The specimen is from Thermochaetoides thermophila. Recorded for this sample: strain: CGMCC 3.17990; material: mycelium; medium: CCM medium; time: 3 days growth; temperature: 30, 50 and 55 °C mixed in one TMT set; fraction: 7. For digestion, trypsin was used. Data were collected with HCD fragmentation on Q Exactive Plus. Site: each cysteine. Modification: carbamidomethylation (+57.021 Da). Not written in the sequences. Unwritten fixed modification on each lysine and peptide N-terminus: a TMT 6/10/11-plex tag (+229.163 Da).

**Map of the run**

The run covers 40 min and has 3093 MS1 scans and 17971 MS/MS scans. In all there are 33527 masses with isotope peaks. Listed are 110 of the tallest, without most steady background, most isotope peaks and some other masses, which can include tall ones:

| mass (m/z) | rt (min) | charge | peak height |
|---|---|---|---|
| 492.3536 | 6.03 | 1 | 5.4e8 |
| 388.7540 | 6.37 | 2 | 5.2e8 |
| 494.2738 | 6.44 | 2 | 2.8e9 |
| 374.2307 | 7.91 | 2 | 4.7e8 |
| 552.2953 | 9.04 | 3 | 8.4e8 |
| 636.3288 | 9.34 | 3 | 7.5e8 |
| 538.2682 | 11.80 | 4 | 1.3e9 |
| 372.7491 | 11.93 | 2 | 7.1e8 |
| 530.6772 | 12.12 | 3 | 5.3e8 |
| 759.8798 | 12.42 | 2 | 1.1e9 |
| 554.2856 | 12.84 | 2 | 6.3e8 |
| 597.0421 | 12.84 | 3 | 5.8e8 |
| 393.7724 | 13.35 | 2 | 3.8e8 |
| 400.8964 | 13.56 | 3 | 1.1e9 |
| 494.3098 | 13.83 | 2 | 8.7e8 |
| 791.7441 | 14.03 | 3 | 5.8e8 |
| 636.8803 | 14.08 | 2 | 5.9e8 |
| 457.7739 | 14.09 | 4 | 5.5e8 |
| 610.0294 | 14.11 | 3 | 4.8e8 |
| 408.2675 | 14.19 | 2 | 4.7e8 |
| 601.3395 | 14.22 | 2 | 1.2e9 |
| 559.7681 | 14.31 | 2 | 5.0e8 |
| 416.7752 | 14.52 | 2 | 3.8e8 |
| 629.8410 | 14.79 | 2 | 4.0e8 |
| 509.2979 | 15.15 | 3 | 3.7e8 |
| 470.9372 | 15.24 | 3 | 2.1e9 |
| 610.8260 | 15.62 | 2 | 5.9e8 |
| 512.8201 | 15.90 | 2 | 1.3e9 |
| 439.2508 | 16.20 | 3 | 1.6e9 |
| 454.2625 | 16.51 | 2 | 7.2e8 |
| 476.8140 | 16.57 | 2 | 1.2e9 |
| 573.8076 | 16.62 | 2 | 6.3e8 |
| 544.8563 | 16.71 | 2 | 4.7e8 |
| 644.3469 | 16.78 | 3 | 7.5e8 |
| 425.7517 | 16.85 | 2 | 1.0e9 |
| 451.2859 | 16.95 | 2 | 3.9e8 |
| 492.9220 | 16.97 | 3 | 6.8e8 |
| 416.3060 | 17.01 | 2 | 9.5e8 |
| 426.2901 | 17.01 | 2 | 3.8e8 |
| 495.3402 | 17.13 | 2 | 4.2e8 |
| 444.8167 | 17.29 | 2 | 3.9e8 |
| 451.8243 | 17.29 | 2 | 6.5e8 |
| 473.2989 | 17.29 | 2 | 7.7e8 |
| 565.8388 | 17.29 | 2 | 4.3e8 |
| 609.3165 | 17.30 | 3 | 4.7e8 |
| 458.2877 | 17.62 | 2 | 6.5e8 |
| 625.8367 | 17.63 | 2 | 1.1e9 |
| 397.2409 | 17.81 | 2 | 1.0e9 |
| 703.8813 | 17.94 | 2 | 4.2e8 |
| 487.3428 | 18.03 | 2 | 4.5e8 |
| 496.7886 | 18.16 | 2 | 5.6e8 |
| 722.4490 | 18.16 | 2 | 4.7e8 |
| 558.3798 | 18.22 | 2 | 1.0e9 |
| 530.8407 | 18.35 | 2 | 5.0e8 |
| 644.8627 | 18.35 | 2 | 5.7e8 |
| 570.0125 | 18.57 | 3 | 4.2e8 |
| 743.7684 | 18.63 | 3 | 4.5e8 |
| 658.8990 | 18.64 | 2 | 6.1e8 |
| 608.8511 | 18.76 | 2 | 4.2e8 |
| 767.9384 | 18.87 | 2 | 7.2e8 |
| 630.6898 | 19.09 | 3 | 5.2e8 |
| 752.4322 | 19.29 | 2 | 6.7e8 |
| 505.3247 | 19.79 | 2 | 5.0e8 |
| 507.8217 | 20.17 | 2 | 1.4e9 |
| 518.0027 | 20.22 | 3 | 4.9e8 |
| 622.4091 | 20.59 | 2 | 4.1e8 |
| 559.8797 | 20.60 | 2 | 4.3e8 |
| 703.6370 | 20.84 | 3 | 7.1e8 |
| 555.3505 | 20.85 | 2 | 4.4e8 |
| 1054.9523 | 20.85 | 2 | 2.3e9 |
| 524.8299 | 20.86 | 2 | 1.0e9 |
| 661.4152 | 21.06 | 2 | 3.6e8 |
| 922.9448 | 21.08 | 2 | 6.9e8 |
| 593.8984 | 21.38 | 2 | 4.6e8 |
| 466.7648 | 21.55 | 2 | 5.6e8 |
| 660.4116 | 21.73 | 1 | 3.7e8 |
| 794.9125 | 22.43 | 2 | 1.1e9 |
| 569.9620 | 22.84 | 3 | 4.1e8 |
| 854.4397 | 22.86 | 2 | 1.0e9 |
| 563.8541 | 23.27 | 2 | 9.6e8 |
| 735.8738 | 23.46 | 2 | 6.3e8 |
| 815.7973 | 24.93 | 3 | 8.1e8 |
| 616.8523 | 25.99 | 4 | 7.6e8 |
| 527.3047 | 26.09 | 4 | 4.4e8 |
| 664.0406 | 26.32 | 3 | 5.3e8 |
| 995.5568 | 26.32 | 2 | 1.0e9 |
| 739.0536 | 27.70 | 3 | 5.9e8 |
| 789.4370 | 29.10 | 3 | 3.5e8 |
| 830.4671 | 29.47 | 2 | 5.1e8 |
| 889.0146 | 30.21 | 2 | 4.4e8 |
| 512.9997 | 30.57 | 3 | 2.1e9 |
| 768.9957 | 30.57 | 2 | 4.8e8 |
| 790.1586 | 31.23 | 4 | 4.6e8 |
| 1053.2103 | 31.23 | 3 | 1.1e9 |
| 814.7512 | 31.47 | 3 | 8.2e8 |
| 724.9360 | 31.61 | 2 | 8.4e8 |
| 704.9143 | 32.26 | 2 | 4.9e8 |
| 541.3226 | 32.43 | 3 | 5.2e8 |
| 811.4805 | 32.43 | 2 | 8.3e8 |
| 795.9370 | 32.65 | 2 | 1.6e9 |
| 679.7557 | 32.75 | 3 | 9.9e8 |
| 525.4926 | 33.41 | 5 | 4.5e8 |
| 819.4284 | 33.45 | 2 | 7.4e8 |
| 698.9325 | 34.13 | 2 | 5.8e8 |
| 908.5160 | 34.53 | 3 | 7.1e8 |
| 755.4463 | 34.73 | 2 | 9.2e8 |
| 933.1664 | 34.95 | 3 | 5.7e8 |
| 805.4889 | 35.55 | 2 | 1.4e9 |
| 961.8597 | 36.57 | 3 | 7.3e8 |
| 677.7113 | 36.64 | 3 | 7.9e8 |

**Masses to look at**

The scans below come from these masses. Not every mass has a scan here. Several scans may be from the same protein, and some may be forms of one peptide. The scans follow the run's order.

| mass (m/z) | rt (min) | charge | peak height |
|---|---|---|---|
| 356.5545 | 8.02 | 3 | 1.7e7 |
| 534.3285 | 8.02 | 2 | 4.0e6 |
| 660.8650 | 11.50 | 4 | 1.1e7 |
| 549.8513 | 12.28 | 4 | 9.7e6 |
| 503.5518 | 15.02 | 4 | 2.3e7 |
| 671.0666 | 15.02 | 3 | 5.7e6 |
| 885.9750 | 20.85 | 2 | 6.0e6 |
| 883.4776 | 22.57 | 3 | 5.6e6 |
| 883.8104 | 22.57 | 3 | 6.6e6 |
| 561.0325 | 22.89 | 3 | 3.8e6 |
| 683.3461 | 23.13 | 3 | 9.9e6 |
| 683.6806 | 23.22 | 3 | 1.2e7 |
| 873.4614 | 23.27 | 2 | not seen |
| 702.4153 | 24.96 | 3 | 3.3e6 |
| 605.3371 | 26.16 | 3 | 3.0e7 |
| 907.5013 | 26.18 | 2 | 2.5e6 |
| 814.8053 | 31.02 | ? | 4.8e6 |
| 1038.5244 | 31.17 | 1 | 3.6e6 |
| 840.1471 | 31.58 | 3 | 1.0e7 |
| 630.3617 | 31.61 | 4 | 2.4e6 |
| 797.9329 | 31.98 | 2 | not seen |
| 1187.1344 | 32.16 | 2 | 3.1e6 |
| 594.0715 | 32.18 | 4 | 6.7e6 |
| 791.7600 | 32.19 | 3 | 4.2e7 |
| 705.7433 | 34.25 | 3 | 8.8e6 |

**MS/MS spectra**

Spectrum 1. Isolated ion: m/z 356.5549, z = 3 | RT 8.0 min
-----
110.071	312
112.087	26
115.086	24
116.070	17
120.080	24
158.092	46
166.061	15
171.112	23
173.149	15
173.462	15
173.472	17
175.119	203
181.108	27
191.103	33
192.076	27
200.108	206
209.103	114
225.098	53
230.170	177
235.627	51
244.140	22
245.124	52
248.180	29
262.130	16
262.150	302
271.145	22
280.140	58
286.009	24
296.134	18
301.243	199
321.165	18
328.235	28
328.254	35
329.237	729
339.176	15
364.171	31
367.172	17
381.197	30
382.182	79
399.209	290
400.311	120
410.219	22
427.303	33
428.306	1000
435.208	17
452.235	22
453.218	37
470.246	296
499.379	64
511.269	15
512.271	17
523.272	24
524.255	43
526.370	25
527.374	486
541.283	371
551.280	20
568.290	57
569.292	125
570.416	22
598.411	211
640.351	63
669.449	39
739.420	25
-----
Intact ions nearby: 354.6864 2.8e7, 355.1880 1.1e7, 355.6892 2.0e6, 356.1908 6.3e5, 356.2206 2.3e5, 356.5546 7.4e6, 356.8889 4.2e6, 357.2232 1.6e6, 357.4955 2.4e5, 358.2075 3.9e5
Marked peaks: 175.12 is y1, 262.15 is y2, 399.21 is y3, 200.11 is y3 2+, 470.25 is y4, 235.63 is y4 2+, 541.28 is y5, 271.15 is y5 2+, 640.35 is y6, 739.42 is y7, 329.24 is b1, 428.31 is b2, 527.37 is b3, 598.41 is b4, 669.45 is b5, 158.09 is y1-NH3, 244.14 is y2-H2O, 245.12 is y2-NH3, 381.20 is y3-H2O, 382.18 is y3-NH3, 191.10 is y3-H2O 2+, 452.24 is y4-H2O, 453.22 is y4-NH3, 523.27 is y5-H2O, 524.26 is y5-NH3, 301.24 is a1, 400.31 is a2, 499.38 is a3, 570.42 is a4, 171.11 is int. VA, 181.11 is int. AH-CO, 209.10 is int. AH, 225.10 is int. HS, 280.14 is int. AAH, 296.13 is int. AHS, 367.17 is int. AAHS, 110.07 is immonium H, 112.09 is immonium R-NH3, 230.17 is intact tag
First choice: VVVAAHSR (confidence 99%)
Source protein: Nucleoporin NUP37 (NUP37, G0S2X1, Chaetomium thermophilum)

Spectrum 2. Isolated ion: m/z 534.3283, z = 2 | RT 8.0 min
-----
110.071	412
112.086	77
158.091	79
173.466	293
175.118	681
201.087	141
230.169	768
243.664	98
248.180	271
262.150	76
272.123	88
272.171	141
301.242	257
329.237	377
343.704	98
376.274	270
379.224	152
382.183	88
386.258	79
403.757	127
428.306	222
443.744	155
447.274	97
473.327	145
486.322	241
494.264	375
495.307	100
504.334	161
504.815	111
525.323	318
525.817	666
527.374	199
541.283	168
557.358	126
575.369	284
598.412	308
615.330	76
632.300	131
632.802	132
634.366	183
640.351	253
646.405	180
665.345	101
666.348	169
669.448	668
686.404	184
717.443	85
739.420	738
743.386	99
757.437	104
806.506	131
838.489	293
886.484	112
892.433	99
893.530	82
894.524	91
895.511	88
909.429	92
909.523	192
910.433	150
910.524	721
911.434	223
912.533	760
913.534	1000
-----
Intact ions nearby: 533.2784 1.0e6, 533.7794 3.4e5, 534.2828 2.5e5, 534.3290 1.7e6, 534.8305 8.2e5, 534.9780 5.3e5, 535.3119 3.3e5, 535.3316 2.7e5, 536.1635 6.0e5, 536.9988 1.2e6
Same neutral mass as scan 1, in a different charge state and at about the same time. Shared peaks include scan 1's b3, b4, b5, y1, y2, y5, y6 and y7.
Marked peaks: 175.12 is y1, 262.15 is y2, 541.28 is y5, 640.35 is y6, 739.42 is y7, 329.24 is b1, 428.31 is b2, 527.37 is b3, 598.41 is b4, 669.45 is b5, 806.51 is b6, 403.76 is b6 2+, 893.53 is b7, 447.27 is b7 2+, 158.09 is y1-NH3, 382.18 is y3-NH3, 301.24 is a1, 525.32 is p-H2O 2+, 525.82 is p-NH3 2+, 110.07 is immonium H, 112.09 is immonium R-NH3, 230.17 is intact tag
First choice: VVVAAHSR (confidence 99%)
Source protein: Nucleoporin NUP37 (NUP37, G0S2X1, Chaetomium thermophilum)

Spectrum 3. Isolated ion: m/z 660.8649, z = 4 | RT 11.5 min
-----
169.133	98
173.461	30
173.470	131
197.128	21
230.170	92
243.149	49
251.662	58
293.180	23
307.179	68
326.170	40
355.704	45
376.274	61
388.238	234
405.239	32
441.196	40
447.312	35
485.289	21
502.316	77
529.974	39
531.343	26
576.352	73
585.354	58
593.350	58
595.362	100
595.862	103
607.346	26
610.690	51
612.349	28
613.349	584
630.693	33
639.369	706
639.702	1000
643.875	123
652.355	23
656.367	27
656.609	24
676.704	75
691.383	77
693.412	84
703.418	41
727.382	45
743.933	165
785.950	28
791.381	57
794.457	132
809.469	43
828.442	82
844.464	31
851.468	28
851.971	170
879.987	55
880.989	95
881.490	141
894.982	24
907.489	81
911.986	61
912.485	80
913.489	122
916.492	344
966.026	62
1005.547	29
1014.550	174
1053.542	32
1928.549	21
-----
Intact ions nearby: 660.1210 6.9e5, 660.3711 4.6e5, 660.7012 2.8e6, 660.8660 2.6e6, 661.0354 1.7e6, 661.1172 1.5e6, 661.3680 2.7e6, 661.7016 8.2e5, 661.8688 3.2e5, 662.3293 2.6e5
Marked peaks: 376.27 is y1, 447.31 is y2, 576.35 is y3, 691.38 is y4, 828.44 is y5, 593.35 is y6 2+, 643.88 is y7 2+, 693.41 is y8 2+, 743.93 is y9 2+, 794.46 is y10 2+, 529.97 is y10 3+, 851.97 is y11 2+, 916.49 is y12 2+, 966.03 is y13 2+, 1014.55 is y14 2+, 676.70 is y14 3+, 388.24 is b2, 485.29 is b3, 613.35 is b4, 809.47 is b6, 1053.54 is b8, 785.95 is y10-NH3 2+, 907.49 is y12-H2O 2+, 1005.55 is y14-H2O 2+, 585.35 is a4, 656.37 is p-H2O 4+, 656.61 is p-NH3 4+, 169.13 is int. PV-CO, 197.13 is int. PV, 326.17 is int. PVE, 441.20 is int. PVED, 230.17 is intact tag
First choice: SAPQPVEDTTVTKHDEAK (confidence 99%)
Source protein: Thioredoxin domain-containing protein (CTHT_0038460, G0S8L0, Chaetomium thermophilum)

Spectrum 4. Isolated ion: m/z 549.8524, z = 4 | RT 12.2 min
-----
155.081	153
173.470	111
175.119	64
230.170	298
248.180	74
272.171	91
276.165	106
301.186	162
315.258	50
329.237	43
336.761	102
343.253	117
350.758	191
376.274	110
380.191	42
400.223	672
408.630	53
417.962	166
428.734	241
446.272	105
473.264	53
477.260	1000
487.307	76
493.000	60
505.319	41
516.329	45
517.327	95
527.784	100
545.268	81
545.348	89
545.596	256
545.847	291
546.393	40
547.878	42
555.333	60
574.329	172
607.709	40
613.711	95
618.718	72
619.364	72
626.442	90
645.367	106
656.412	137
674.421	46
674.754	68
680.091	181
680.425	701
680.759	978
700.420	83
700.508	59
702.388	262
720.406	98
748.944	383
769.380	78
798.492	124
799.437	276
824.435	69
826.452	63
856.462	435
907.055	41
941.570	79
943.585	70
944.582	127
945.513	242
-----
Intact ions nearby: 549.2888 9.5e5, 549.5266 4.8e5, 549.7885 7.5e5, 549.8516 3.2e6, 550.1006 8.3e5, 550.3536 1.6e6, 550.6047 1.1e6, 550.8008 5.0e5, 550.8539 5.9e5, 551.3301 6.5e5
Marked peaks: 376.27 is y1, 505.32 is y2, 619.36 is y3, 720.41 is y4, 945.51 is y6, 473.26 is y6 2+, 700.42 is y8 2+, 748.94 is y9 2+, 618.72 is y10 3+, 343.25 is b1, 700.51 is b2, 350.76 is b2 2+, 626.44 is b5 2+, 417.96 is b5 3+, 493.00 is b7 3+, 607.71 is b10 3+, 487.31 is y2-H2O, 702.39 is y4-H2O, 315.26 is a1, 545.35 is p-H2O 4+, 545.60 is p-NH3 4+, 680.43 is int. PKPQ, 230.17 is intact tag, 545.85 is p-NH3 4+ iso1
First choice: LKPPKPQTNEK (confidence 99%)
Source protein: Nucleoporin NUP37 (NUP37, G0S2X1, Chaetomium thermophilum)

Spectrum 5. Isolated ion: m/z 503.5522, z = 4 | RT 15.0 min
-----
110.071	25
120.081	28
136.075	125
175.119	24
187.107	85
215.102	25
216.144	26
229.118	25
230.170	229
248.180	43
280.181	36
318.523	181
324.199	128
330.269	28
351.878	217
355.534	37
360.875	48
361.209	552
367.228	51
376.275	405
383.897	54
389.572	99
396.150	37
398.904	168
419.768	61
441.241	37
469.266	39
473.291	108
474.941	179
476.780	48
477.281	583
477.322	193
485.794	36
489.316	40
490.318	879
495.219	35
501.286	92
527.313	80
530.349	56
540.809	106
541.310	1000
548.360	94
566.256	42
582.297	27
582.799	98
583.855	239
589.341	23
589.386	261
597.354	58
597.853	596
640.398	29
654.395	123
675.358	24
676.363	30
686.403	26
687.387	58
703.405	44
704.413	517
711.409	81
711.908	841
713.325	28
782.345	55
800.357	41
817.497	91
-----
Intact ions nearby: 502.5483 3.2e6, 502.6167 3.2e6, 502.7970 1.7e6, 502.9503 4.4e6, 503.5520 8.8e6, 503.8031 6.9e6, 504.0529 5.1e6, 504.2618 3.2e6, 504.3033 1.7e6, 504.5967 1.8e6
Marked peaks: 376.28 is y1, 490.32 is y2, 589.39 is y3, 704.41 is y4, 817.50 is y5, 367.23 is b1, 419.77 is b3 2+, 280.18 is b3 3+, 477.28 is b4 2+, 318.52 is b4 3+, 541.31 is b5 2+, 361.21 is b5 3+, 597.85 is b6 2+, 398.90 is b6 3+, 654.40 is b7 2+, 711.91 is b8 2+, 474.94 is b8 3+, 473.29 is y2-NH3, 686.40 is y4-H2O, 687.39 is y4-NH3, 589.34 is b6-NH3 2+, 187.11 is int. DV-CO, 215.10 is int. DV, 229.12 is int. LD, 110.07 is immonium H, 230.17 is intact tag
First choice: HNKDQLLDVNK (confidence 99%)
Source protein: Large ribosomal subunit protein mL38 (CTHT_0028920, G0S7V2, Chaetomium thermophilum)

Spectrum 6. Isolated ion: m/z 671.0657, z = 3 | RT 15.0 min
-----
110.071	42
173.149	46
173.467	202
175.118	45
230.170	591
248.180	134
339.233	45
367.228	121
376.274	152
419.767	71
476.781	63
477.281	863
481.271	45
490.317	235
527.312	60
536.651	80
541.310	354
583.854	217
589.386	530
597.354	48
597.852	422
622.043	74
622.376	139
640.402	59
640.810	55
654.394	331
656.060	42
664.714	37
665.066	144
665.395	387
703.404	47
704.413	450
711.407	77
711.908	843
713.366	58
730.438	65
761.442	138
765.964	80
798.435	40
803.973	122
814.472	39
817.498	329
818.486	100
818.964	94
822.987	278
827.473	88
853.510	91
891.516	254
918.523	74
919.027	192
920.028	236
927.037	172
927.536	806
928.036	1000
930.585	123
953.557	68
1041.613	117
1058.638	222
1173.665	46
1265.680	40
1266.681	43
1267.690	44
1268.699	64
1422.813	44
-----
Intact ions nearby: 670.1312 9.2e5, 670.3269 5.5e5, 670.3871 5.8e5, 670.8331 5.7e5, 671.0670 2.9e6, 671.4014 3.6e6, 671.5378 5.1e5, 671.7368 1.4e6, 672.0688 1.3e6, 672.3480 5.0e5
Same neutral mass as scan 5, in a different charge state and at about the same time. The peaks in common include scan 5's b6 2+, b7 2+, b8 2+, y1, y2, y3, y4 and y5.
Marked peaks: 376.27 is y1, 490.32 is y2, 589.39 is y3, 704.41 is y4, 817.50 is y5, 930.59 is y6, 1058.64 is y7, 1173.67 is y8, 765.96 is y9 2+, 822.99 is y10 2+, 367.23 is b1, 481.27 is b2, 419.77 is b3 2+, 953.56 is b4, 477.28 is b4 2+, 541.31 is b5 2+, 597.85 is b6 2+, 654.39 is b7 2+, 1422.81 is b8, 711.91 is b8 2+, 761.44 is b9 2+, 1041.61 is y7-NH3, 814.47 is y10-NH3 2+, 339.23 is a1, 665.07 is p-H2O 3+, 665.40 is p-NH3 3+, 110.07 is immonium H, 230.17 is intact tag
First choice: HNKDQLLDVNK (confidence 99%)
Source protein: Large ribosomal subunit protein mL38 (CTHT_0028920, G0S7V2, Chaetomium thermophilum)

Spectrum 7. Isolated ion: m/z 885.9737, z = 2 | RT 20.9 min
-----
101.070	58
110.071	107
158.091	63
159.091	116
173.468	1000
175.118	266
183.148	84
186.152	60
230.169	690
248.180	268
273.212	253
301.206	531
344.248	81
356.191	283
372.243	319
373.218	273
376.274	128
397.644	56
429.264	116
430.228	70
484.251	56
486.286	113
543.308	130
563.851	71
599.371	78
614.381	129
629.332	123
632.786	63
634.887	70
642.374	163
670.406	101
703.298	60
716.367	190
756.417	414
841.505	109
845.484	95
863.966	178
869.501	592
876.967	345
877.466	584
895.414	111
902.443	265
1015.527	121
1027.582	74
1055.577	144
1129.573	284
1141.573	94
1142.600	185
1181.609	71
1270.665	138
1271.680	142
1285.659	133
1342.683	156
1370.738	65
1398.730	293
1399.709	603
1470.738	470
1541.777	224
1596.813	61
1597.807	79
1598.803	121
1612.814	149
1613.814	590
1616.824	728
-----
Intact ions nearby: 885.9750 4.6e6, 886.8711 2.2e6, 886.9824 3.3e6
Marked peaks: 175.12 is y1, 373.22 is y3, 629.33 is y6, 716.37 is y7, 902.44 is y8, 1015.53 is y9, 1129.57 is y10, 1285.66 is y12, 1342.68 is y13, 1399.71 is y14, 1470.74 is y15, 301.21 is b1, 372.24 is b2, 429.26 is b3, 486.29 is b4, 543.31 is b5, 642.37 is b6, 756.42 is b7, 869.50 is b8, 1055.58 is b9, 1270.67 is b12, 1398.73 is b13, 1596.81 is b15, 158.09 is y1-NH3, 356.19 is y3-NH3, 484.25 is y4-NH3, 273.21 is a1, 344.25 is a2, 614.38 is a6, 841.51 is a8, 1027.58 is a9, 1370.74 is a13, 876.97 is p-H2O 2+, 877.47 is p-NH3 2+, 101.07 is immonium Q, 159.09 is immonium W, 230.17 is intact tag, 1597.81 is b15 iso1, 1598.80 is b15 iso2
First choice: AAGGGVNLWSGAQPTR (confidence 99%)
Source protein: Nucleoporin NUP37 (NUP37, G0S2X1, Chaetomium thermophilum)

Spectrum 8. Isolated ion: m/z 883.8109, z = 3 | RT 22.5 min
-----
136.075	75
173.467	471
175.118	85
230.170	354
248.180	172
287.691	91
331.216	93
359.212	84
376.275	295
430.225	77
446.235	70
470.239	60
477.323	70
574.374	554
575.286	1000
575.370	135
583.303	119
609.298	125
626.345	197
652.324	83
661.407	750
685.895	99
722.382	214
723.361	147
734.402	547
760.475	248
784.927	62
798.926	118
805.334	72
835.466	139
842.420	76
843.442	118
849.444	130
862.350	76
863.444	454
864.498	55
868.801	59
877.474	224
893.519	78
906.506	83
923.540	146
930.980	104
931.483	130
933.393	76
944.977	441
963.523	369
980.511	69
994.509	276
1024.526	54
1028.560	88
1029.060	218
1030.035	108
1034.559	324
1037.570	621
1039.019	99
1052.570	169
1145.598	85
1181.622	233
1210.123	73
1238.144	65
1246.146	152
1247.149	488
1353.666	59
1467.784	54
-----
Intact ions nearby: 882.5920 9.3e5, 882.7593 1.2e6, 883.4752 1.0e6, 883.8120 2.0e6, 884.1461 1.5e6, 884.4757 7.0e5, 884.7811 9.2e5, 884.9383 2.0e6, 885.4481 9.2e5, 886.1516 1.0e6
Marked peaks: 376.28 is y1, 477.32 is y2, 574.37 is y3, 287.69 is y3 2+, 661.41 is y4, 760.48 is y5, 923.54 is y6, 1052.57 is y7, 1181.62 is y8, 1353.67 is y10, 1037.57 is y16 2+, 1145.60 is y18 2+, 359.21 is b1, 575.29 is b3, 430.23 is b5 2+, 1467.78 is b11, 734.40 is b11 2+, 798.93 is b12 2+, 863.44 is b13 2+, 944.98 is b14 2+, 994.51 is b15 2+, 906.51 is y6-NH3, 1028.56 is y16-H2O 2+, 1029.06 is y16-NH3 2+, 842.42 is b5-NH3, 470.24 is b6-NH3 2+, 331.22 is a1, 877.47 is p-H2O 3+, 136.08 is immonium Y, 230.17 is intact tag
First choice: ETDQRPLLLGDEEYVSPTK selected as M+1 (confidence 99%)
Source protein: SPX domain-containing protein (CTHT_0004940, G0RY04, Chaetomium thermophilum)

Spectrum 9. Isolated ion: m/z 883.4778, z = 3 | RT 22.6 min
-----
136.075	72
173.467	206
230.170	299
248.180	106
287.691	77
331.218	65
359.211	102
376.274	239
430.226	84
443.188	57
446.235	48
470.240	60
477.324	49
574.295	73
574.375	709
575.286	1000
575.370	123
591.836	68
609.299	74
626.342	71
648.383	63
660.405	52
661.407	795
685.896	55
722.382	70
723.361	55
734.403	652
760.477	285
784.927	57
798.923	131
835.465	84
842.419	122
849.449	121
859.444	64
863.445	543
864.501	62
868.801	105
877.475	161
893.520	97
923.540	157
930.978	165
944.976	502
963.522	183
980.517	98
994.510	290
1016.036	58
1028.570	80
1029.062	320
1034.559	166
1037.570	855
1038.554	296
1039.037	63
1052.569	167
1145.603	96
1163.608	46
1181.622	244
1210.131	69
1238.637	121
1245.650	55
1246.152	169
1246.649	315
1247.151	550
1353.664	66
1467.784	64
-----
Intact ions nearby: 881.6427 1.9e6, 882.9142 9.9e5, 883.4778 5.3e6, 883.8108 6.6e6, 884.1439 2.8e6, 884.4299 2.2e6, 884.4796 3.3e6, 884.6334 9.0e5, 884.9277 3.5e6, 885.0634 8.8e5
Marked peaks: 376.27 is y1, 477.32 is y2, 574.38 is y3, 287.69 is y3 2+, 661.41 is y4, 760.48 is y5, 923.54 is y6, 1181.62 is y8, 1353.66 is y10, 1037.57 is y16 2+, 1145.60 is y18 2+, 359.21 is b1, 575.29 is b3, 859.44 is b5, 430.23 is b5 2+, 591.84 is b8 2+, 648.38 is b9 2+, 734.40 is b11 2+, 798.92 is b12 2+, 863.45 is b13 2+, 944.98 is b14 2+, 994.51 is b15 2+, 1163.61 is y8-H2O, 1028.57 is y16-H2O 2+, 1029.06 is y16-NH3 2+, 842.42 is b5-NH3, 470.24 is b6-NH3 2+, 331.22 is a1, 877.48 is p-H2O 3+, 136.08 is immonium Y, 230.17 is intact tag
First choice: ETDQRPLLLGDEEYVSPTK (confidence 99%)
Source protein: SPX domain-containing protein (CTHT_0004940, G0RY04, Chaetomium thermophilum)

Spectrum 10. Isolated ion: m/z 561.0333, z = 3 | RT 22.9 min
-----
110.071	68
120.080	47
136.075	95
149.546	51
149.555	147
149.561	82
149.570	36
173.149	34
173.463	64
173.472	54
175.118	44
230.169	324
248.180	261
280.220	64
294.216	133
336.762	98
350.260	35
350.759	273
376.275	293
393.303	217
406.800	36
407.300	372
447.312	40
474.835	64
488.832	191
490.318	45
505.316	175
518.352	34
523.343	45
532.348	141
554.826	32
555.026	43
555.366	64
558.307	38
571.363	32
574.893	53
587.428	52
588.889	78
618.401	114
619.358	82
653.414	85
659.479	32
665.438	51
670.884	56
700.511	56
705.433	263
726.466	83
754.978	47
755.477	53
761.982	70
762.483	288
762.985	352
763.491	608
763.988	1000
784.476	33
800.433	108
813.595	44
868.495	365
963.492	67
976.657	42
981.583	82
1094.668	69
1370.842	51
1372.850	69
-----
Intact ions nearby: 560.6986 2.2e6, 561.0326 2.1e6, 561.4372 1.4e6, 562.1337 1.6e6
Marked peaks: 376.28 is y1, 505.32 is y2, 618.40 is y3, 705.43 is y4, 868.50 is y5, 981.58 is y6, 1094.67 is y7, 587.43 is b1, 294.22 is b1 2+, 700.51 is b2, 350.76 is b2 2+, 813.60 is b3, 407.30 is b3 2+, 976.66 is b4, 488.83 is b4 2+, 532.35 is b5 2+, 588.89 is b6 2+, 653.41 is b7 2+, 523.34 is b5-H2O 2+, 555.03 is p-H2O 3+, 136.08 is immonium Y, 230.17 is intact tag, 555.37 is p-H2O 3+ iso1
First choice: KLIYSLEK (confidence 99%)
Source protein: SPX domain-containing protein (CTHT_0004940, G0RY04, Chaetomium thermophilum)

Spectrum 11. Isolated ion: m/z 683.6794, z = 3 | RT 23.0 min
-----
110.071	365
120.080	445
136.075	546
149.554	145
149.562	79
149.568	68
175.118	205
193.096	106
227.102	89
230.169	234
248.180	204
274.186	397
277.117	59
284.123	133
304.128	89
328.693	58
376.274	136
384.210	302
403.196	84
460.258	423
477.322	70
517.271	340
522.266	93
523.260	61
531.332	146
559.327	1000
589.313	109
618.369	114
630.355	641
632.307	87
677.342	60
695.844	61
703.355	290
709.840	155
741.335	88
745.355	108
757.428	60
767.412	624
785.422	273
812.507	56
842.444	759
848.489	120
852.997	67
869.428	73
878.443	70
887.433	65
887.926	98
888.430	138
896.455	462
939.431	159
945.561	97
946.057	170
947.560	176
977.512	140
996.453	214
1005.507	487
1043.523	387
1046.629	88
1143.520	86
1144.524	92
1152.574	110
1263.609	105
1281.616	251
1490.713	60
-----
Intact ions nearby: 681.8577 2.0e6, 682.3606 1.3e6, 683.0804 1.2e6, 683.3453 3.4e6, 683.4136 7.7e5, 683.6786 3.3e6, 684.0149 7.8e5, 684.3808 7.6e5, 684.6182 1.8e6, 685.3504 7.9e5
Marked peaks: 175.12 is y1, 274.19 is y2, 517.27 is y4, 630.36 is y5, 767.41 is y6, 384.21 is y6 2+, 896.46 is y7, 1043.52 is y8, 522.27 is y8 2+, 1263.61 is y10, 632.31 is y10 2+, 745.36 is y12 2+, 460.26 is b2, 559.33 is b3, 785.42 is b5, 842.44 is b6, 1005.51 is b7, 1152.57 is b8, 1281.62 is b9, 709.84 is b10 2+, 887.93 is b13 2+, 878.44 is y7-H2O, 531.33 is a3, 757.43 is a5, 977.51 is a7, 677.34 is p-H2O 3+, 227.10 is int. PE, 277.12 is int. FE, 284.12 is int. PEG, 110.07 is immonium H, 120.08 is immonium F, 136.08 is immonium Y, 230.17 is intact tag, 888.43 is b13 2+ iso1
First choice: TEVPEGYFEHLNEVR selected as M+1 (confidence 99%)
Source protein: Amidophosphoribosyltransferase (CTHT_0062440, G0SE51, Chaetomium thermophilum)

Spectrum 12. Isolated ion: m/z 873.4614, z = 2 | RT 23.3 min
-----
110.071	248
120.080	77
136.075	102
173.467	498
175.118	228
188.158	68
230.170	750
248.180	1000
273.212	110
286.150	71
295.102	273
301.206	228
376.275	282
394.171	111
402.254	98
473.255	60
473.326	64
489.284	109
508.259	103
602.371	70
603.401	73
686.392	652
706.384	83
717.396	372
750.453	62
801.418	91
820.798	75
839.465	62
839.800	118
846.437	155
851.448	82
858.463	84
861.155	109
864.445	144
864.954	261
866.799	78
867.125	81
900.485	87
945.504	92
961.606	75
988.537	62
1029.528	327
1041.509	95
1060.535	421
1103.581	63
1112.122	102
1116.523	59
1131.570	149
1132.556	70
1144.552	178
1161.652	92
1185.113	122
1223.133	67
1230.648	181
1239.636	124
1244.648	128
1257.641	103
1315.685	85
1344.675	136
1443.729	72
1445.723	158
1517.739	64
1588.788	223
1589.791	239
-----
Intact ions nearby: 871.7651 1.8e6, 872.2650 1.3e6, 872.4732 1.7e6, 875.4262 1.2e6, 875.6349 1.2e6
Marked peaks: 175.12 is y1, 686.39 is y6, 801.42 is y7, 900.49 is y8, 1029.53 is y9, 1144.55 is y10, 1257.64 is y11, 1344.68 is y12, 1445.72 is y13, 301.21 is b1, 402.25 is b2, 489.28 is b3, 602.37 is b4, 717.40 is b5, 846.44 is b6, 945.50 is b7, 1060.54 is b8, 1131.57 is b9, 1244.65 is b10, 1315.69 is b11, 286.15 is y2-NH3, 1239.64 is y11-H2O, 273.21 is a1, 1103.58 is a9, 864.95 is p-NH3 2+, 230.17 is intact tag
First choice: ATSLDEVN[+0.9840]ALAQQR (confidence 99%)
Source protein: Acireductone dioxygenase (ADI1, G0S532, Chaetomium thermophilum)

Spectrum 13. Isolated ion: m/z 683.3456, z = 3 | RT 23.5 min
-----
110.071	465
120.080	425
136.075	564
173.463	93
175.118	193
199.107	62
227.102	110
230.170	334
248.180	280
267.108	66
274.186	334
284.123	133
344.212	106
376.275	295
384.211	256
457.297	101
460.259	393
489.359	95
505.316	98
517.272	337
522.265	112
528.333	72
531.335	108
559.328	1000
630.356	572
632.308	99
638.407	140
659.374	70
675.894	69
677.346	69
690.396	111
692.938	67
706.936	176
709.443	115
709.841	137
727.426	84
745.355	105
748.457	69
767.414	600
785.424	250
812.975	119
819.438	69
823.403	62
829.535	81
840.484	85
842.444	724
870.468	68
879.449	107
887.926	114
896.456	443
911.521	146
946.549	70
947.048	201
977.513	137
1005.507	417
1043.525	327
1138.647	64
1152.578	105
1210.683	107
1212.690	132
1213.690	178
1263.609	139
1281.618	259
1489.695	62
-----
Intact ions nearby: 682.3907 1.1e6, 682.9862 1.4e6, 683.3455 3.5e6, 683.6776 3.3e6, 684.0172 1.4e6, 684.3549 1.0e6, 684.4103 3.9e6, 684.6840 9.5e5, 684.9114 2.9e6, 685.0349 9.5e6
Marked peaks: 175.12 is y1, 274.19 is y2, 517.27 is y4, 630.36 is y5, 767.41 is y6, 384.21 is y6 2+, 896.46 is y7, 1043.53 is y8, 522.27 is y8 2+, 1263.61 is y10, 632.31 is y10 2+, 1489.70 is y12, 745.36 is y12 2+, 460.26 is b2, 559.33 is b3, 785.42 is b5, 842.44 is b6, 1005.51 is b7, 1152.58 is b8, 1281.62 is b9, 709.84 is b10 2+, 823.40 is b12 2+, 887.93 is b13 2+, 531.34 is a3, 977.51 is a7, 677.35 is p-H2O 3+, 199.11 is int. PE-CO, 227.10 is int. PE, 267.11 is int. EH, 284.12 is int. PEG, 110.07 is immonium H, 120.08 is immonium F, 136.08 is immonium Y, 230.17 is intact tag
First choice: TEVPEGYFEHLNEVR (confidence 99%)
Source protein: Amidophosphoribosyltransferase (CTHT_0062440, G0SE51, Chaetomium thermophilum)

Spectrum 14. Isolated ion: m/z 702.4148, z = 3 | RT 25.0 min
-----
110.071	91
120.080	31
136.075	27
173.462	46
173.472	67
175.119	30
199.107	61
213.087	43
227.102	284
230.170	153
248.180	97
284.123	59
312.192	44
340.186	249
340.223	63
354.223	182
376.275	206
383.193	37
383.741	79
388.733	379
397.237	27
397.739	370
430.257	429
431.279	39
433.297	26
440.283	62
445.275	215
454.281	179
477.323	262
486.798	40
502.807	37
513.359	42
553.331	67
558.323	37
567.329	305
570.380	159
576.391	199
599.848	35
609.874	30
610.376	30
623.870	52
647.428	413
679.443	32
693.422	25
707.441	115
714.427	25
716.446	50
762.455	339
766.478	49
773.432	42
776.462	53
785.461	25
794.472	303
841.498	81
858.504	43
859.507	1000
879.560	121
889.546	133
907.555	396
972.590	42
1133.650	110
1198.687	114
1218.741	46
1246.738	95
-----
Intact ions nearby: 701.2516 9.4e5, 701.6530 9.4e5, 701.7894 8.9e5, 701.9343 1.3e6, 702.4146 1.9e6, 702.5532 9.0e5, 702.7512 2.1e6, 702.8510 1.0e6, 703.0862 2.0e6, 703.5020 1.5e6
Marked peaks: 376.28 is y1, 477.32 is y2, 576.39 is y3, 647.43 is y4, 762.46 is y5, 859.51 is y6, 430.26 is y6 2+, 972.59 is y7, 486.80 is y7 2+, 1198.69 is y9, 599.85 is y9 2+, 513.36 is b3, 570.38 is b4, 707.44 is b5, 354.22 is b5 2+, 794.47 is b6, 397.74 is b6 2+, 907.56 is b7, 454.28 is b7 2+, 502.81 is b8 2+, 1133.65 is b9, 567.33 is b9 2+, 1246.74 is b10, 623.87 is b10 2+, 841.50 is y6-H2O, 776.46 is b6-H2O, 388.73 is b6-H2O 2+, 889.55 is b7-H2O, 445.28 is b7-H2O 2+, 558.32 is b9-H2O 2+, 679.44 is a5, 766.48 is a6, 879.56 is a7, 1218.74 is a10, 199.11 is int. PE-CO, 213.09 is int. PN[+0.9840], 227.10 is int. PE, 284.12 is int. PN[+0.9840]A, 340.19 is int. LPE, 383.19 is int. PN[+0.9840]AV, 110.07 is immonium H, 230.17 is intact tag
First choice: IGLGHSLPELPN[+0.9840]AVTK (confidence 99%)
Source protein: Carbamoyl phosphate synthase arginine-specific large chain, mitochondrial (CTHT_0009410, G0S0B3, Chaetomium thermophilum)

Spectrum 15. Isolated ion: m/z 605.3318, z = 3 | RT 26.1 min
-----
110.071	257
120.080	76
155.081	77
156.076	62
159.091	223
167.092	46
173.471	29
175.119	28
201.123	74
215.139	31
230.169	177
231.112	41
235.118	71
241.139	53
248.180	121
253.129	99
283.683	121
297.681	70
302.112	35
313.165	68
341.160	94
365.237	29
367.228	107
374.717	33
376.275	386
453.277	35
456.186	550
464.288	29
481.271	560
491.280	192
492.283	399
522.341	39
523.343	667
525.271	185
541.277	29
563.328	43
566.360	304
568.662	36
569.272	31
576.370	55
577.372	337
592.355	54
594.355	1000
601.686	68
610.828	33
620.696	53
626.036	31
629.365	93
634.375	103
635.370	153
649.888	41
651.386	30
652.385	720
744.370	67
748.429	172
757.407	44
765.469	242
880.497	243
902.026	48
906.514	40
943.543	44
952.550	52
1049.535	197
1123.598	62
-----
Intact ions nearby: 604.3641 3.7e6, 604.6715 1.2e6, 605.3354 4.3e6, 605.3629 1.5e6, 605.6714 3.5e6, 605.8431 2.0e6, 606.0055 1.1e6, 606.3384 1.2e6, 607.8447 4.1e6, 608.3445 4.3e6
Marked peaks: 376.28 is y1, 523.34 is y2, 652.39 is y3, 765.47 is y4, 880.50 is y5, 1123.60 is y7, 610.83 is y8 2+, 367.23 is b1, 481.27 is b2, 241.14 is b2 2+, 594.36 is b3, 297.68 is b3 2+, 748.43 is b5, 374.72 is b5 2+, 1049.54 is b7, 525.27 is b7 2+, 634.38 is y3-H2O, 453.28 is a2, 566.36 is a3, 155.08 is int. PG, 302.11 is int. WD, 341.16 is int. PGW, 456.19 is int. PGWD, 569.27 is int. PGWDI, 110.07 is immonium H, 120.08 is immonium F, 159.09 is immonium W, 230.17 is intact tag
First choice: HNIPGWDIEFK (confidence 90%)
Source protein: Large ribosomal subunit protein mL38 (CTHT_0028920, G0S7V2, Chaetomium thermophilum)

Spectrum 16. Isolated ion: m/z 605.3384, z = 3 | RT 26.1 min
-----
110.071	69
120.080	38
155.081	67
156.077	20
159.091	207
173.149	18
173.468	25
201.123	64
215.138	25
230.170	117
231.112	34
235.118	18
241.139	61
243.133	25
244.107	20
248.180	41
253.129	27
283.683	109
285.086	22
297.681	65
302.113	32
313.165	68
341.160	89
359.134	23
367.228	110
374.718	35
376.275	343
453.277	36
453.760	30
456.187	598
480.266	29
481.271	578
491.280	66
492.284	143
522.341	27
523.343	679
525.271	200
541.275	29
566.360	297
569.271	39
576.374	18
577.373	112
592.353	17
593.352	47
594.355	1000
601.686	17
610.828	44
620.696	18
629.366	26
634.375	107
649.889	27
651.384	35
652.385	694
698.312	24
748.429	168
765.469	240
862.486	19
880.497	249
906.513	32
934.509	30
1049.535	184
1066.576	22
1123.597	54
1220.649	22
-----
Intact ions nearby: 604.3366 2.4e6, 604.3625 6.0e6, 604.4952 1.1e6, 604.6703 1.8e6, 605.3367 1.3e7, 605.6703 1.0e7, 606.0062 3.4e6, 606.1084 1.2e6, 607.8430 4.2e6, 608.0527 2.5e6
The same precursor as scan 15 and at about the same time. The peaks in common include that scan's b7 2+, y1, y2, y3, y4, y5, y7 and y8 2+.
Marked peaks: 376.28 is y1, 523.34 is y2, 652.39 is y3, 765.47 is y4, 880.50 is y5, 1066.58 is y6, 1123.60 is y7, 1220.65 is y8, 610.83 is y8 2+, 367.23 is b1, 481.27 is b2, 241.14 is b2 2+, 594.36 is b3, 297.68 is b3 2+, 748.43 is b5, 374.72 is b5 2+, 934.51 is b6, 1049.54 is b7, 525.27 is b7 2+, 634.38 is y3-H2O, 862.49 is y5-H2O, 453.28 is a2, 566.36 is a3, 906.51 is a6, 155.08 is int. PG, 215.14 is int. IE-CO, 243.13 is int. IE, 244.11 is int. GW, 302.11 is int. WD, 341.16 is int. PGW, 359.13 is int. GWD, 456.19 is int. PGWD, 569.27 is int. PGWDI, 698.31 is int. PGWDIE, 110.07 is immonium H, 120.08 is immonium F, 159.09 is immonium W, 230.17 is intact tag
First choice: HNIPGWDIEFK (confidence 99%)
Source protein: Large ribosomal subunit protein mL38 (CTHT_0028920, G0S7V2, Chaetomium thermophilum)

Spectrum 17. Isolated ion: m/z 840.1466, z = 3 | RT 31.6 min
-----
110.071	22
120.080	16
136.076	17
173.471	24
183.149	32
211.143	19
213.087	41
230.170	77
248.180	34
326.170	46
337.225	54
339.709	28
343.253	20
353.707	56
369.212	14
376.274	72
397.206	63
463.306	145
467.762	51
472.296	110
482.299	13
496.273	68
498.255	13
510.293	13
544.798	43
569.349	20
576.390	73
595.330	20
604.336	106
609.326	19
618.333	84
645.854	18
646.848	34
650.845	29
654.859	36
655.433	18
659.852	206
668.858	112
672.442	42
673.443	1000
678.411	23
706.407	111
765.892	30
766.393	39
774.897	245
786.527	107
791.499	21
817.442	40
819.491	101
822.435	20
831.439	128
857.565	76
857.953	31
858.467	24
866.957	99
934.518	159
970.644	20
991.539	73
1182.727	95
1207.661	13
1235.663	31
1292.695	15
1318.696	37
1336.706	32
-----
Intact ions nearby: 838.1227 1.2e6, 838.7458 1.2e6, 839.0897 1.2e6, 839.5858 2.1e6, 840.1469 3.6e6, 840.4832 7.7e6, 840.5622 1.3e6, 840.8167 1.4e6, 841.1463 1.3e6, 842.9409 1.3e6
Marked peaks: 376.27 is y1, 463.31 is y2, 576.39 is y3, 673.44 is y4, 337.23 is y4 2+, 786.53 is y5, 857.57 is y6, 970.64 is y7, 1182.73 is y9, 343.25 is b1, 472.30 is b2, 569.35 is b3, 706.41 is b4, 353.71 is b4 2+, 819.49 is b5, 934.52 is b6, 467.76 is b6 2+, 991.54 is b7, 496.27 is b7 2+, 544.80 is b8 2+, 1235.66 is b9, 618.33 is b9 2+, 1336.71 is b10, 668.86 is b10 2+, 774.90 is b12 2+, 831.44 is b13 2+, 866.96 is b14 2+, 655.43 is y4-H2O, 609.33 is b9-H2O 2+, 1318.70 is b10-H2O, 659.85 is b10-H2O 2+, 765.89 is b12-H2O 2+, 822.44 is b13-H2O 2+, 857.95 is b14-H2O 2+, 678.41 is a4, 791.50 is a5, 1207.66 is a9, 183.15 is int. IP-CO, 211.14 is int. IP, 213.09 is int. PD, 326.17 is int. PDL, 397.21 is int. PDLA, 510.29 is int. PDLAI, 110.07 is immonium H, 120.08 is immonium F, 230.17 is intact tag, 766.39 is b12-H2O 2+ iso1
First choice: LEPHLN[+0.9840]GPFTPDLAIPLSK (confidence 99%)
Source protein: Aconitate hydratase, mitochondrial (CTHT_0062780, G0SE79, Chaetomium thermophilum)

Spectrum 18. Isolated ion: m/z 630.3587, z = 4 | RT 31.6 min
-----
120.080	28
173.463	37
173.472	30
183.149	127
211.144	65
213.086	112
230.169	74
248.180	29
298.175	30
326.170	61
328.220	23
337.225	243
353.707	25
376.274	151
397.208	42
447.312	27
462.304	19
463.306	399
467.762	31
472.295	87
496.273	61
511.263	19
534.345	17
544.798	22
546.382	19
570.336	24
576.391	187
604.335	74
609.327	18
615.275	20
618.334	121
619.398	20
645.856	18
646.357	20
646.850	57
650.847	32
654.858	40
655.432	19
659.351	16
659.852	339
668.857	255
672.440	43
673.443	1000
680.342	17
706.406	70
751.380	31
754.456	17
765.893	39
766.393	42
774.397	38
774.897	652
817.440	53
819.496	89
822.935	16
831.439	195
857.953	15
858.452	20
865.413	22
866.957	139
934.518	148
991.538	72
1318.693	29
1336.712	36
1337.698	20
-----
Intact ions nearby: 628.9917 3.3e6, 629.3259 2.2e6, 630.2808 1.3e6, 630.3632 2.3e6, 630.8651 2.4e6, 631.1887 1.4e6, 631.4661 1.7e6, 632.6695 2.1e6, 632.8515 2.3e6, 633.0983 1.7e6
The same neutral mass as scan 17, at another charge and at about the same time. The peaks in common include that scan's b12 2+, b13 2+, b14 2+, y1, y2, y3, y4 and y4 2+.
Marked peaks: 376.27 is y1, 463.31 is y2, 576.39 is y3, 673.44 is y4, 337.23 is y4 2+, 472.30 is b2, 706.41 is b4, 353.71 is b4 2+, 819.50 is b5, 934.52 is b6, 467.76 is b6 2+, 991.54 is b7, 496.27 is b7 2+, 544.80 is b8 2+, 618.33 is b9 2+, 1336.71 is b10, 668.86 is b10 2+, 774.90 is b12 2+, 831.44 is b13 2+, 866.96 is b14 2+, 655.43 is y4-H2O, 328.22 is y4-H2O 2+, 609.33 is b9-H2O 2+, 1318.69 is b10-H2O, 659.85 is b10-H2O 2+, 765.89 is b12-H2O 2+, 857.95 is b14-H2O 2+, 183.15 is int. IP-CO, 211.14 is int. IP, 213.09 is int. PD, 298.18 is int. PLS, 326.17 is int. PDL, 397.21 is int. PDLA, 120.08 is immonium F, 230.17 is intact tag, 766.39 is b12-H2O 2+ iso1, 858.45 is b14-H2O 2+ iso1
First choice: LEPHLN[+0.9840]GPFTPDLAIPLSK (confidence 99%)
Source protein: Aconitate hydratase, mitochondrial (CTHT_0062780, G0SE79, Chaetomium thermophilum)

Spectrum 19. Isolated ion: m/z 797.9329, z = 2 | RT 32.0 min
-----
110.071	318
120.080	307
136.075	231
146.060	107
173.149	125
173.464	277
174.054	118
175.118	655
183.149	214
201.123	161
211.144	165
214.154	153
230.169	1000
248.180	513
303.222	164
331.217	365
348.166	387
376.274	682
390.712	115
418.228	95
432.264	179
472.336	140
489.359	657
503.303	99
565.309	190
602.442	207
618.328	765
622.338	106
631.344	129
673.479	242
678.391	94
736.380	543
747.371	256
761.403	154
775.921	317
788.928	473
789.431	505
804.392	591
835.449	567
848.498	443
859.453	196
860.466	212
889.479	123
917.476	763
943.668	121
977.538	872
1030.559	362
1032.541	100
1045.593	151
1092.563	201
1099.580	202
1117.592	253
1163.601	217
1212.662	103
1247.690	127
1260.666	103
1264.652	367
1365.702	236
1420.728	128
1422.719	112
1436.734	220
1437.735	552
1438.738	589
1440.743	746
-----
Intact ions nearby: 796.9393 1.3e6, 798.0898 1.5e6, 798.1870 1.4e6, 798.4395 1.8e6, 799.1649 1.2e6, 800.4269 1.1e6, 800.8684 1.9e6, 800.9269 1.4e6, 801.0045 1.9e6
Marked peaks: none made
First choice: no reliable match

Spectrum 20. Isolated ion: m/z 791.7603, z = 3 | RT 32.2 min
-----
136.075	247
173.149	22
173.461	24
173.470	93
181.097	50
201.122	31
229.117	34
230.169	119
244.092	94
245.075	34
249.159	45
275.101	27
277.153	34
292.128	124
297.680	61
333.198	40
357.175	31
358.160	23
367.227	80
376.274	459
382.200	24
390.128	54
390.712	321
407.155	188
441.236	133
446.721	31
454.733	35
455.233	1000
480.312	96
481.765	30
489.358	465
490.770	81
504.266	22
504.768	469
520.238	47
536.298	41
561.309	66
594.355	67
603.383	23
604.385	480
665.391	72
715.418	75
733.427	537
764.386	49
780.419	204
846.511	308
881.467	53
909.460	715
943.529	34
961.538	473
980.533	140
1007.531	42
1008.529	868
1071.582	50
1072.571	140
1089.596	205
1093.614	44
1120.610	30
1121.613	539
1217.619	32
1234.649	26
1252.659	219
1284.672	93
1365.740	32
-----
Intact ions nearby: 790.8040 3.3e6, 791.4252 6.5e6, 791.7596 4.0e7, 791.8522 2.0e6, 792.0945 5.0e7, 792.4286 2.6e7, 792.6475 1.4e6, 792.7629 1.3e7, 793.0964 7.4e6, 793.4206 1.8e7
Marked peaks: 376.27 is y1, 489.36 is y2, 604.39 is y3, 733.43 is y4, 846.51 is y5, 961.54 is y6, 1089.60 is y7, 1252.66 is y8, 1365.74 is y9, 367.23 is b1, 480.31 is b2, 594.36 is b3, 297.68 is b3 2+, 665.39 is b4, 333.20 is b4 2+, 780.42 is b5, 390.71 is b5 2+, 909.46 is b6, 455.23 is b6 2+, 1008.53 is b7, 504.77 is b7 2+, 1121.61 is b8, 561.31 is b8 2+, 1284.67 is b9, 764.39 is b11 2+, 715.42 is y4-H2O, 943.53 is y6-H2O, 1071.58 is y7-H2O, 1072.57 is y7-NH3, 536.30 is y7-H2O 2+, 1234.65 is y8-H2O, 382.20 is b5-NH3 2+, 446.72 is b6-NH3 2+, 881.47 is a6, 980.53 is a7, 1093.61 is a8, 201.12 is int. EV-CO, 229.12 is int. EV, 244.09 is int. QD, 245.08 is int. DE, 249.16 is int. IY-CO, 277.15 is int. IY, 292.13 is int. YQ, 357.18 is int. QDL, 358.16 is int. DLE, 407.16 is int. YQD, 520.24 is int. IYQD, 136.08 is immonium Y, 230.17 is intact tag
First choice: HINADEVIYQDLEDLK (confidence 99%)
Source protein: Amidophosphoribosyltransferase (CTHT_0062440, G0SE51, Chaetomium thermophilum)

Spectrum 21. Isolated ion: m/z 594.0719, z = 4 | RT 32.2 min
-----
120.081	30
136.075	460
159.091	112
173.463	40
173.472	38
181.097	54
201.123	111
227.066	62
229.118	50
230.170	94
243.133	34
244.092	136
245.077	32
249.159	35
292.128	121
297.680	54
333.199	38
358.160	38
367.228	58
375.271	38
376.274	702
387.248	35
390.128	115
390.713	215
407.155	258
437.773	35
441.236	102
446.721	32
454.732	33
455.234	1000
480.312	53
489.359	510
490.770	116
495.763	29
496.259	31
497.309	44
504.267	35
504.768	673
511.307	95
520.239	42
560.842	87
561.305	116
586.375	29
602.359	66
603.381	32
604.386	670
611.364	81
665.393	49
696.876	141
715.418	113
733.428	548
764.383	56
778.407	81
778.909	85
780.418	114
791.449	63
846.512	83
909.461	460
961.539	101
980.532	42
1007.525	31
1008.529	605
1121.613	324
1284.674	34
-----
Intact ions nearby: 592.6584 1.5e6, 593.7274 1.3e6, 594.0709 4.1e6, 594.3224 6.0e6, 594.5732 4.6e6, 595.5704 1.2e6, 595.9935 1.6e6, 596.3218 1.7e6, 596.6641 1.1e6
The same neutral mass as scan 20, at another charge and at about the same time. Recurring here: scan 20's b9, b11 2+, y1, y2, y3, y4, y5 and y6.
Marked peaks: 376.27 is y1, 489.36 is y2, 604.39 is y3, 733.43 is y4, 846.51 is y5, 961.54 is y6, 367.23 is b1, 480.31 is b2, 297.68 is b3 2+, 665.39 is b4, 333.20 is b4 2+, 780.42 is b5, 390.71 is b5 2+, 909.46 is b6, 455.23 is b6 2+, 1008.53 is b7, 504.77 is b7 2+, 1121.61 is b8, 561.31 is b8 2+, 1284.67 is b9, 764.38 is b11 2+, 586.38 is y3-H2O, 715.42 is y4-H2O, 446.72 is b6-NH3 2+, 495.76 is b7-H2O 2+, 496.26 is b7-NH3 2+, 980.53 is a7, 201.12 is int. EV-CO, 227.07 is int. DE-H2O, 229.12 is int. EV, 243.13 is int. LE, 244.09 is int. QD, 245.08 is int. DE, 292.13 is int. YQ, 358.16 is int. DLE, 407.16 is int. YQD, 520.24 is int. IYQD, 136.08 is immonium Y, 230.17 is intact tag
First choice: HINADEVIYQDLEDLK (confidence 99%)
Source protein: Amidophosphoribosyltransferase (CTHT_0062440, G0SE51, Chaetomium thermophilum)

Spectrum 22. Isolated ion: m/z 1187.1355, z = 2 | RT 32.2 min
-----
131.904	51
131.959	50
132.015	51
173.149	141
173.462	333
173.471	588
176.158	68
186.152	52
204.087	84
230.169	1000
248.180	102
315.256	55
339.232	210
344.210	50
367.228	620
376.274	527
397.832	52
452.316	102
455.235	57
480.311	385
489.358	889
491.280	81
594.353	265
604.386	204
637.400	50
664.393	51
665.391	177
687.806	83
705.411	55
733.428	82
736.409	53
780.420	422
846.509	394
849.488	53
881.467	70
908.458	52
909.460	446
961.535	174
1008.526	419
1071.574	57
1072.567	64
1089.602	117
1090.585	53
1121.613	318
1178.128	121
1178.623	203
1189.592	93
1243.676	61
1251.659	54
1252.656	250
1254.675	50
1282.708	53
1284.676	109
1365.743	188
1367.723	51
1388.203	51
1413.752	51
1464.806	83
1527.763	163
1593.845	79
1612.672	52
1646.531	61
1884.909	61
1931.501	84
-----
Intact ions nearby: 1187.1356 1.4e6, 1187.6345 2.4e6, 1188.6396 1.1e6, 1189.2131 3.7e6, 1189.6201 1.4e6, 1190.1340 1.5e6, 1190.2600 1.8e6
The same neutral mass as scan 21, in a different charge state and at about the same time. Shared peaks include that scan's b8, b9, y1, y2, y3, y4, y5 and y6.
Marked peaks: 376.27 is y1, 489.36 is y2, 604.39 is y3, 733.43 is y4, 846.51 is y5, 961.54 is y6, 1089.60 is y7, 1252.66 is y8, 1365.74 is y9, 1464.81 is y10, 1593.85 is y11, 367.23 is b1, 480.31 is b2, 594.35 is b3, 665.39 is b4, 780.42 is b5, 909.46 is b6, 1008.53 is b7, 1121.61 is b8, 1284.68 is b9, 1527.76 is b11, 1884.91 is b14, 1071.57 is y7-H2O, 1072.57 is y7-NH3, 339.23 is a1, 452.32 is a2, 637.40 is a4, 881.47 is a6, 1178.13 is p-H2O 2+, 1178.62 is p-NH3 2+, 230.17 is intact tag
First choice: HINADEVIYQDLEDLK (confidence 99%)
Source protein: Amidophosphoribosyltransferase (CTHT_0062440, G0SE51, Chaetomium thermophilum)

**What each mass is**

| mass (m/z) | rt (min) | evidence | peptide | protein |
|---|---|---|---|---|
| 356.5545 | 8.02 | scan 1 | VVVAAHSR | NUP37 |
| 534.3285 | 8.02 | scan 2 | VVVAAHSR | NUP37 |
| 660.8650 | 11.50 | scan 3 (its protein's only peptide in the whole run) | SAPQPVEDTTVTKHDEAK | Thioredoxin domain-containing protein (G0S8L0) (rests on one peptide) |
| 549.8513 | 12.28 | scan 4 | LKPPKPQTNEK | NUP37 |
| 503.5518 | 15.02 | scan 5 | HNKDQLLDVNK | Large ribosomal subunit protein mL38 (G0S7V2) |
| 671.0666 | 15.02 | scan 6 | HNKDQLLDVNK | Large ribosomal subunit protein mL38 (G0S7V2) |
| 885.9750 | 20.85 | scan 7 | AAGGGVNLWSGAQPTR | NUP37 |
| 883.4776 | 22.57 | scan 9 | ETDQRPLLLGDEEYVSPTK | SPX domain-containing protein (G0RY04) |
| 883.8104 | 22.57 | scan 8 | ETDQRPLLLGDEEYVSPTK selected as M+1 | SPX domain-containing protein (G0RY04) |
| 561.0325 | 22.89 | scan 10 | KLIYSLEK | SPX domain-containing protein (G0RY04) |
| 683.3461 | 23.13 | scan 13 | TEVPEGYFEHLNEVR | Amidophosphoribosyltransferase (G0SE51) |
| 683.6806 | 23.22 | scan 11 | TEVPEGYFEHLNEVR selected as M+1 | Amidophosphoribosyltransferase (G0SE51) |
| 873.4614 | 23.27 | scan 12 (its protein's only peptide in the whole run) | ATSLDEVN[+0.9840]ALAQQR | ADI1 (rests on one peptide) |
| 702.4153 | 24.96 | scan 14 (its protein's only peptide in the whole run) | IGLGHSLPELPN[+0.9840]AVTK | Carbamoyl phosphate synthase arginine-specific large chain, mitochondrial (G0S0B3) (rests on one peptide) |
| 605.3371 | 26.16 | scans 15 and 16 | HNIPGWDIEFK | Large ribosomal subunit protein mL38 (G0S7V2) |
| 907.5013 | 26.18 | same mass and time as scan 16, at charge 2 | HNIPGWDIEFK | Large ribosomal subunit protein mL38 (G0S7V2) |
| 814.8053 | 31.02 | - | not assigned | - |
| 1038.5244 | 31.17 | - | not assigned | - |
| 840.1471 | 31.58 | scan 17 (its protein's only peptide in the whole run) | LEPHLN[+0.9840]GPFTPDLAIPLSK | Aconitate hydratase, mitochondrial (G0SE79) (rests on one peptide) |
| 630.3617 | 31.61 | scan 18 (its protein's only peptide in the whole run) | LEPHLN[+0.9840]GPFTPDLAIPLSK | Aconitate hydratase, mitochondrial (G0SE79) (rests on one peptide) |
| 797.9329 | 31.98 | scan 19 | not assigned | - |
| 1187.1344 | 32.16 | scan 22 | HINADEVIYQDLEDLK | Amidophosphoribosyltransferase (G0SE51) |
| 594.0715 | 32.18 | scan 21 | HINADEVIYQDLEDLK | Amidophosphoribosyltransferase (G0SE51) |
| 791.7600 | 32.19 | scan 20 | HINADEVIYQDLEDLK | Amidophosphoribosyltransferase (G0SE51) |
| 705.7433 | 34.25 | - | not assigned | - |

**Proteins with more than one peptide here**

- Scans 1, 2, 4 and 7: 3 peptides of Nucleoporin NUP37 (NUP37, G0S2X1, Chaetomium thermophilum). These scans cover residues 61-71, 245-252 and 516-531 of its 751 residues.
- Scans 5, 6, 15 and 16: 2 peptides of Large ribosomal subunit protein mL38 (CTHT_0028920, G0S7V2, Chaetomium thermophilum). These scans cover residues 391-401 and 446-456 of its 499 residues.
- Scans 8, 9 and 10: 2 peptides of SPX domain-containing protein (CTHT_0004940, G0RY04, Chaetomium thermophilum). These scans cover residues 141-148 and 428-446 of its 929 residues.
- Scans 11, 13, 20, 21 and 22: 2 peptides of Amidophosphoribosyltransferase (CTHT_0062440, G0SE51, Chaetomium thermophilum). These scans cover residues 439-454 and 487-501 of its 576 residues.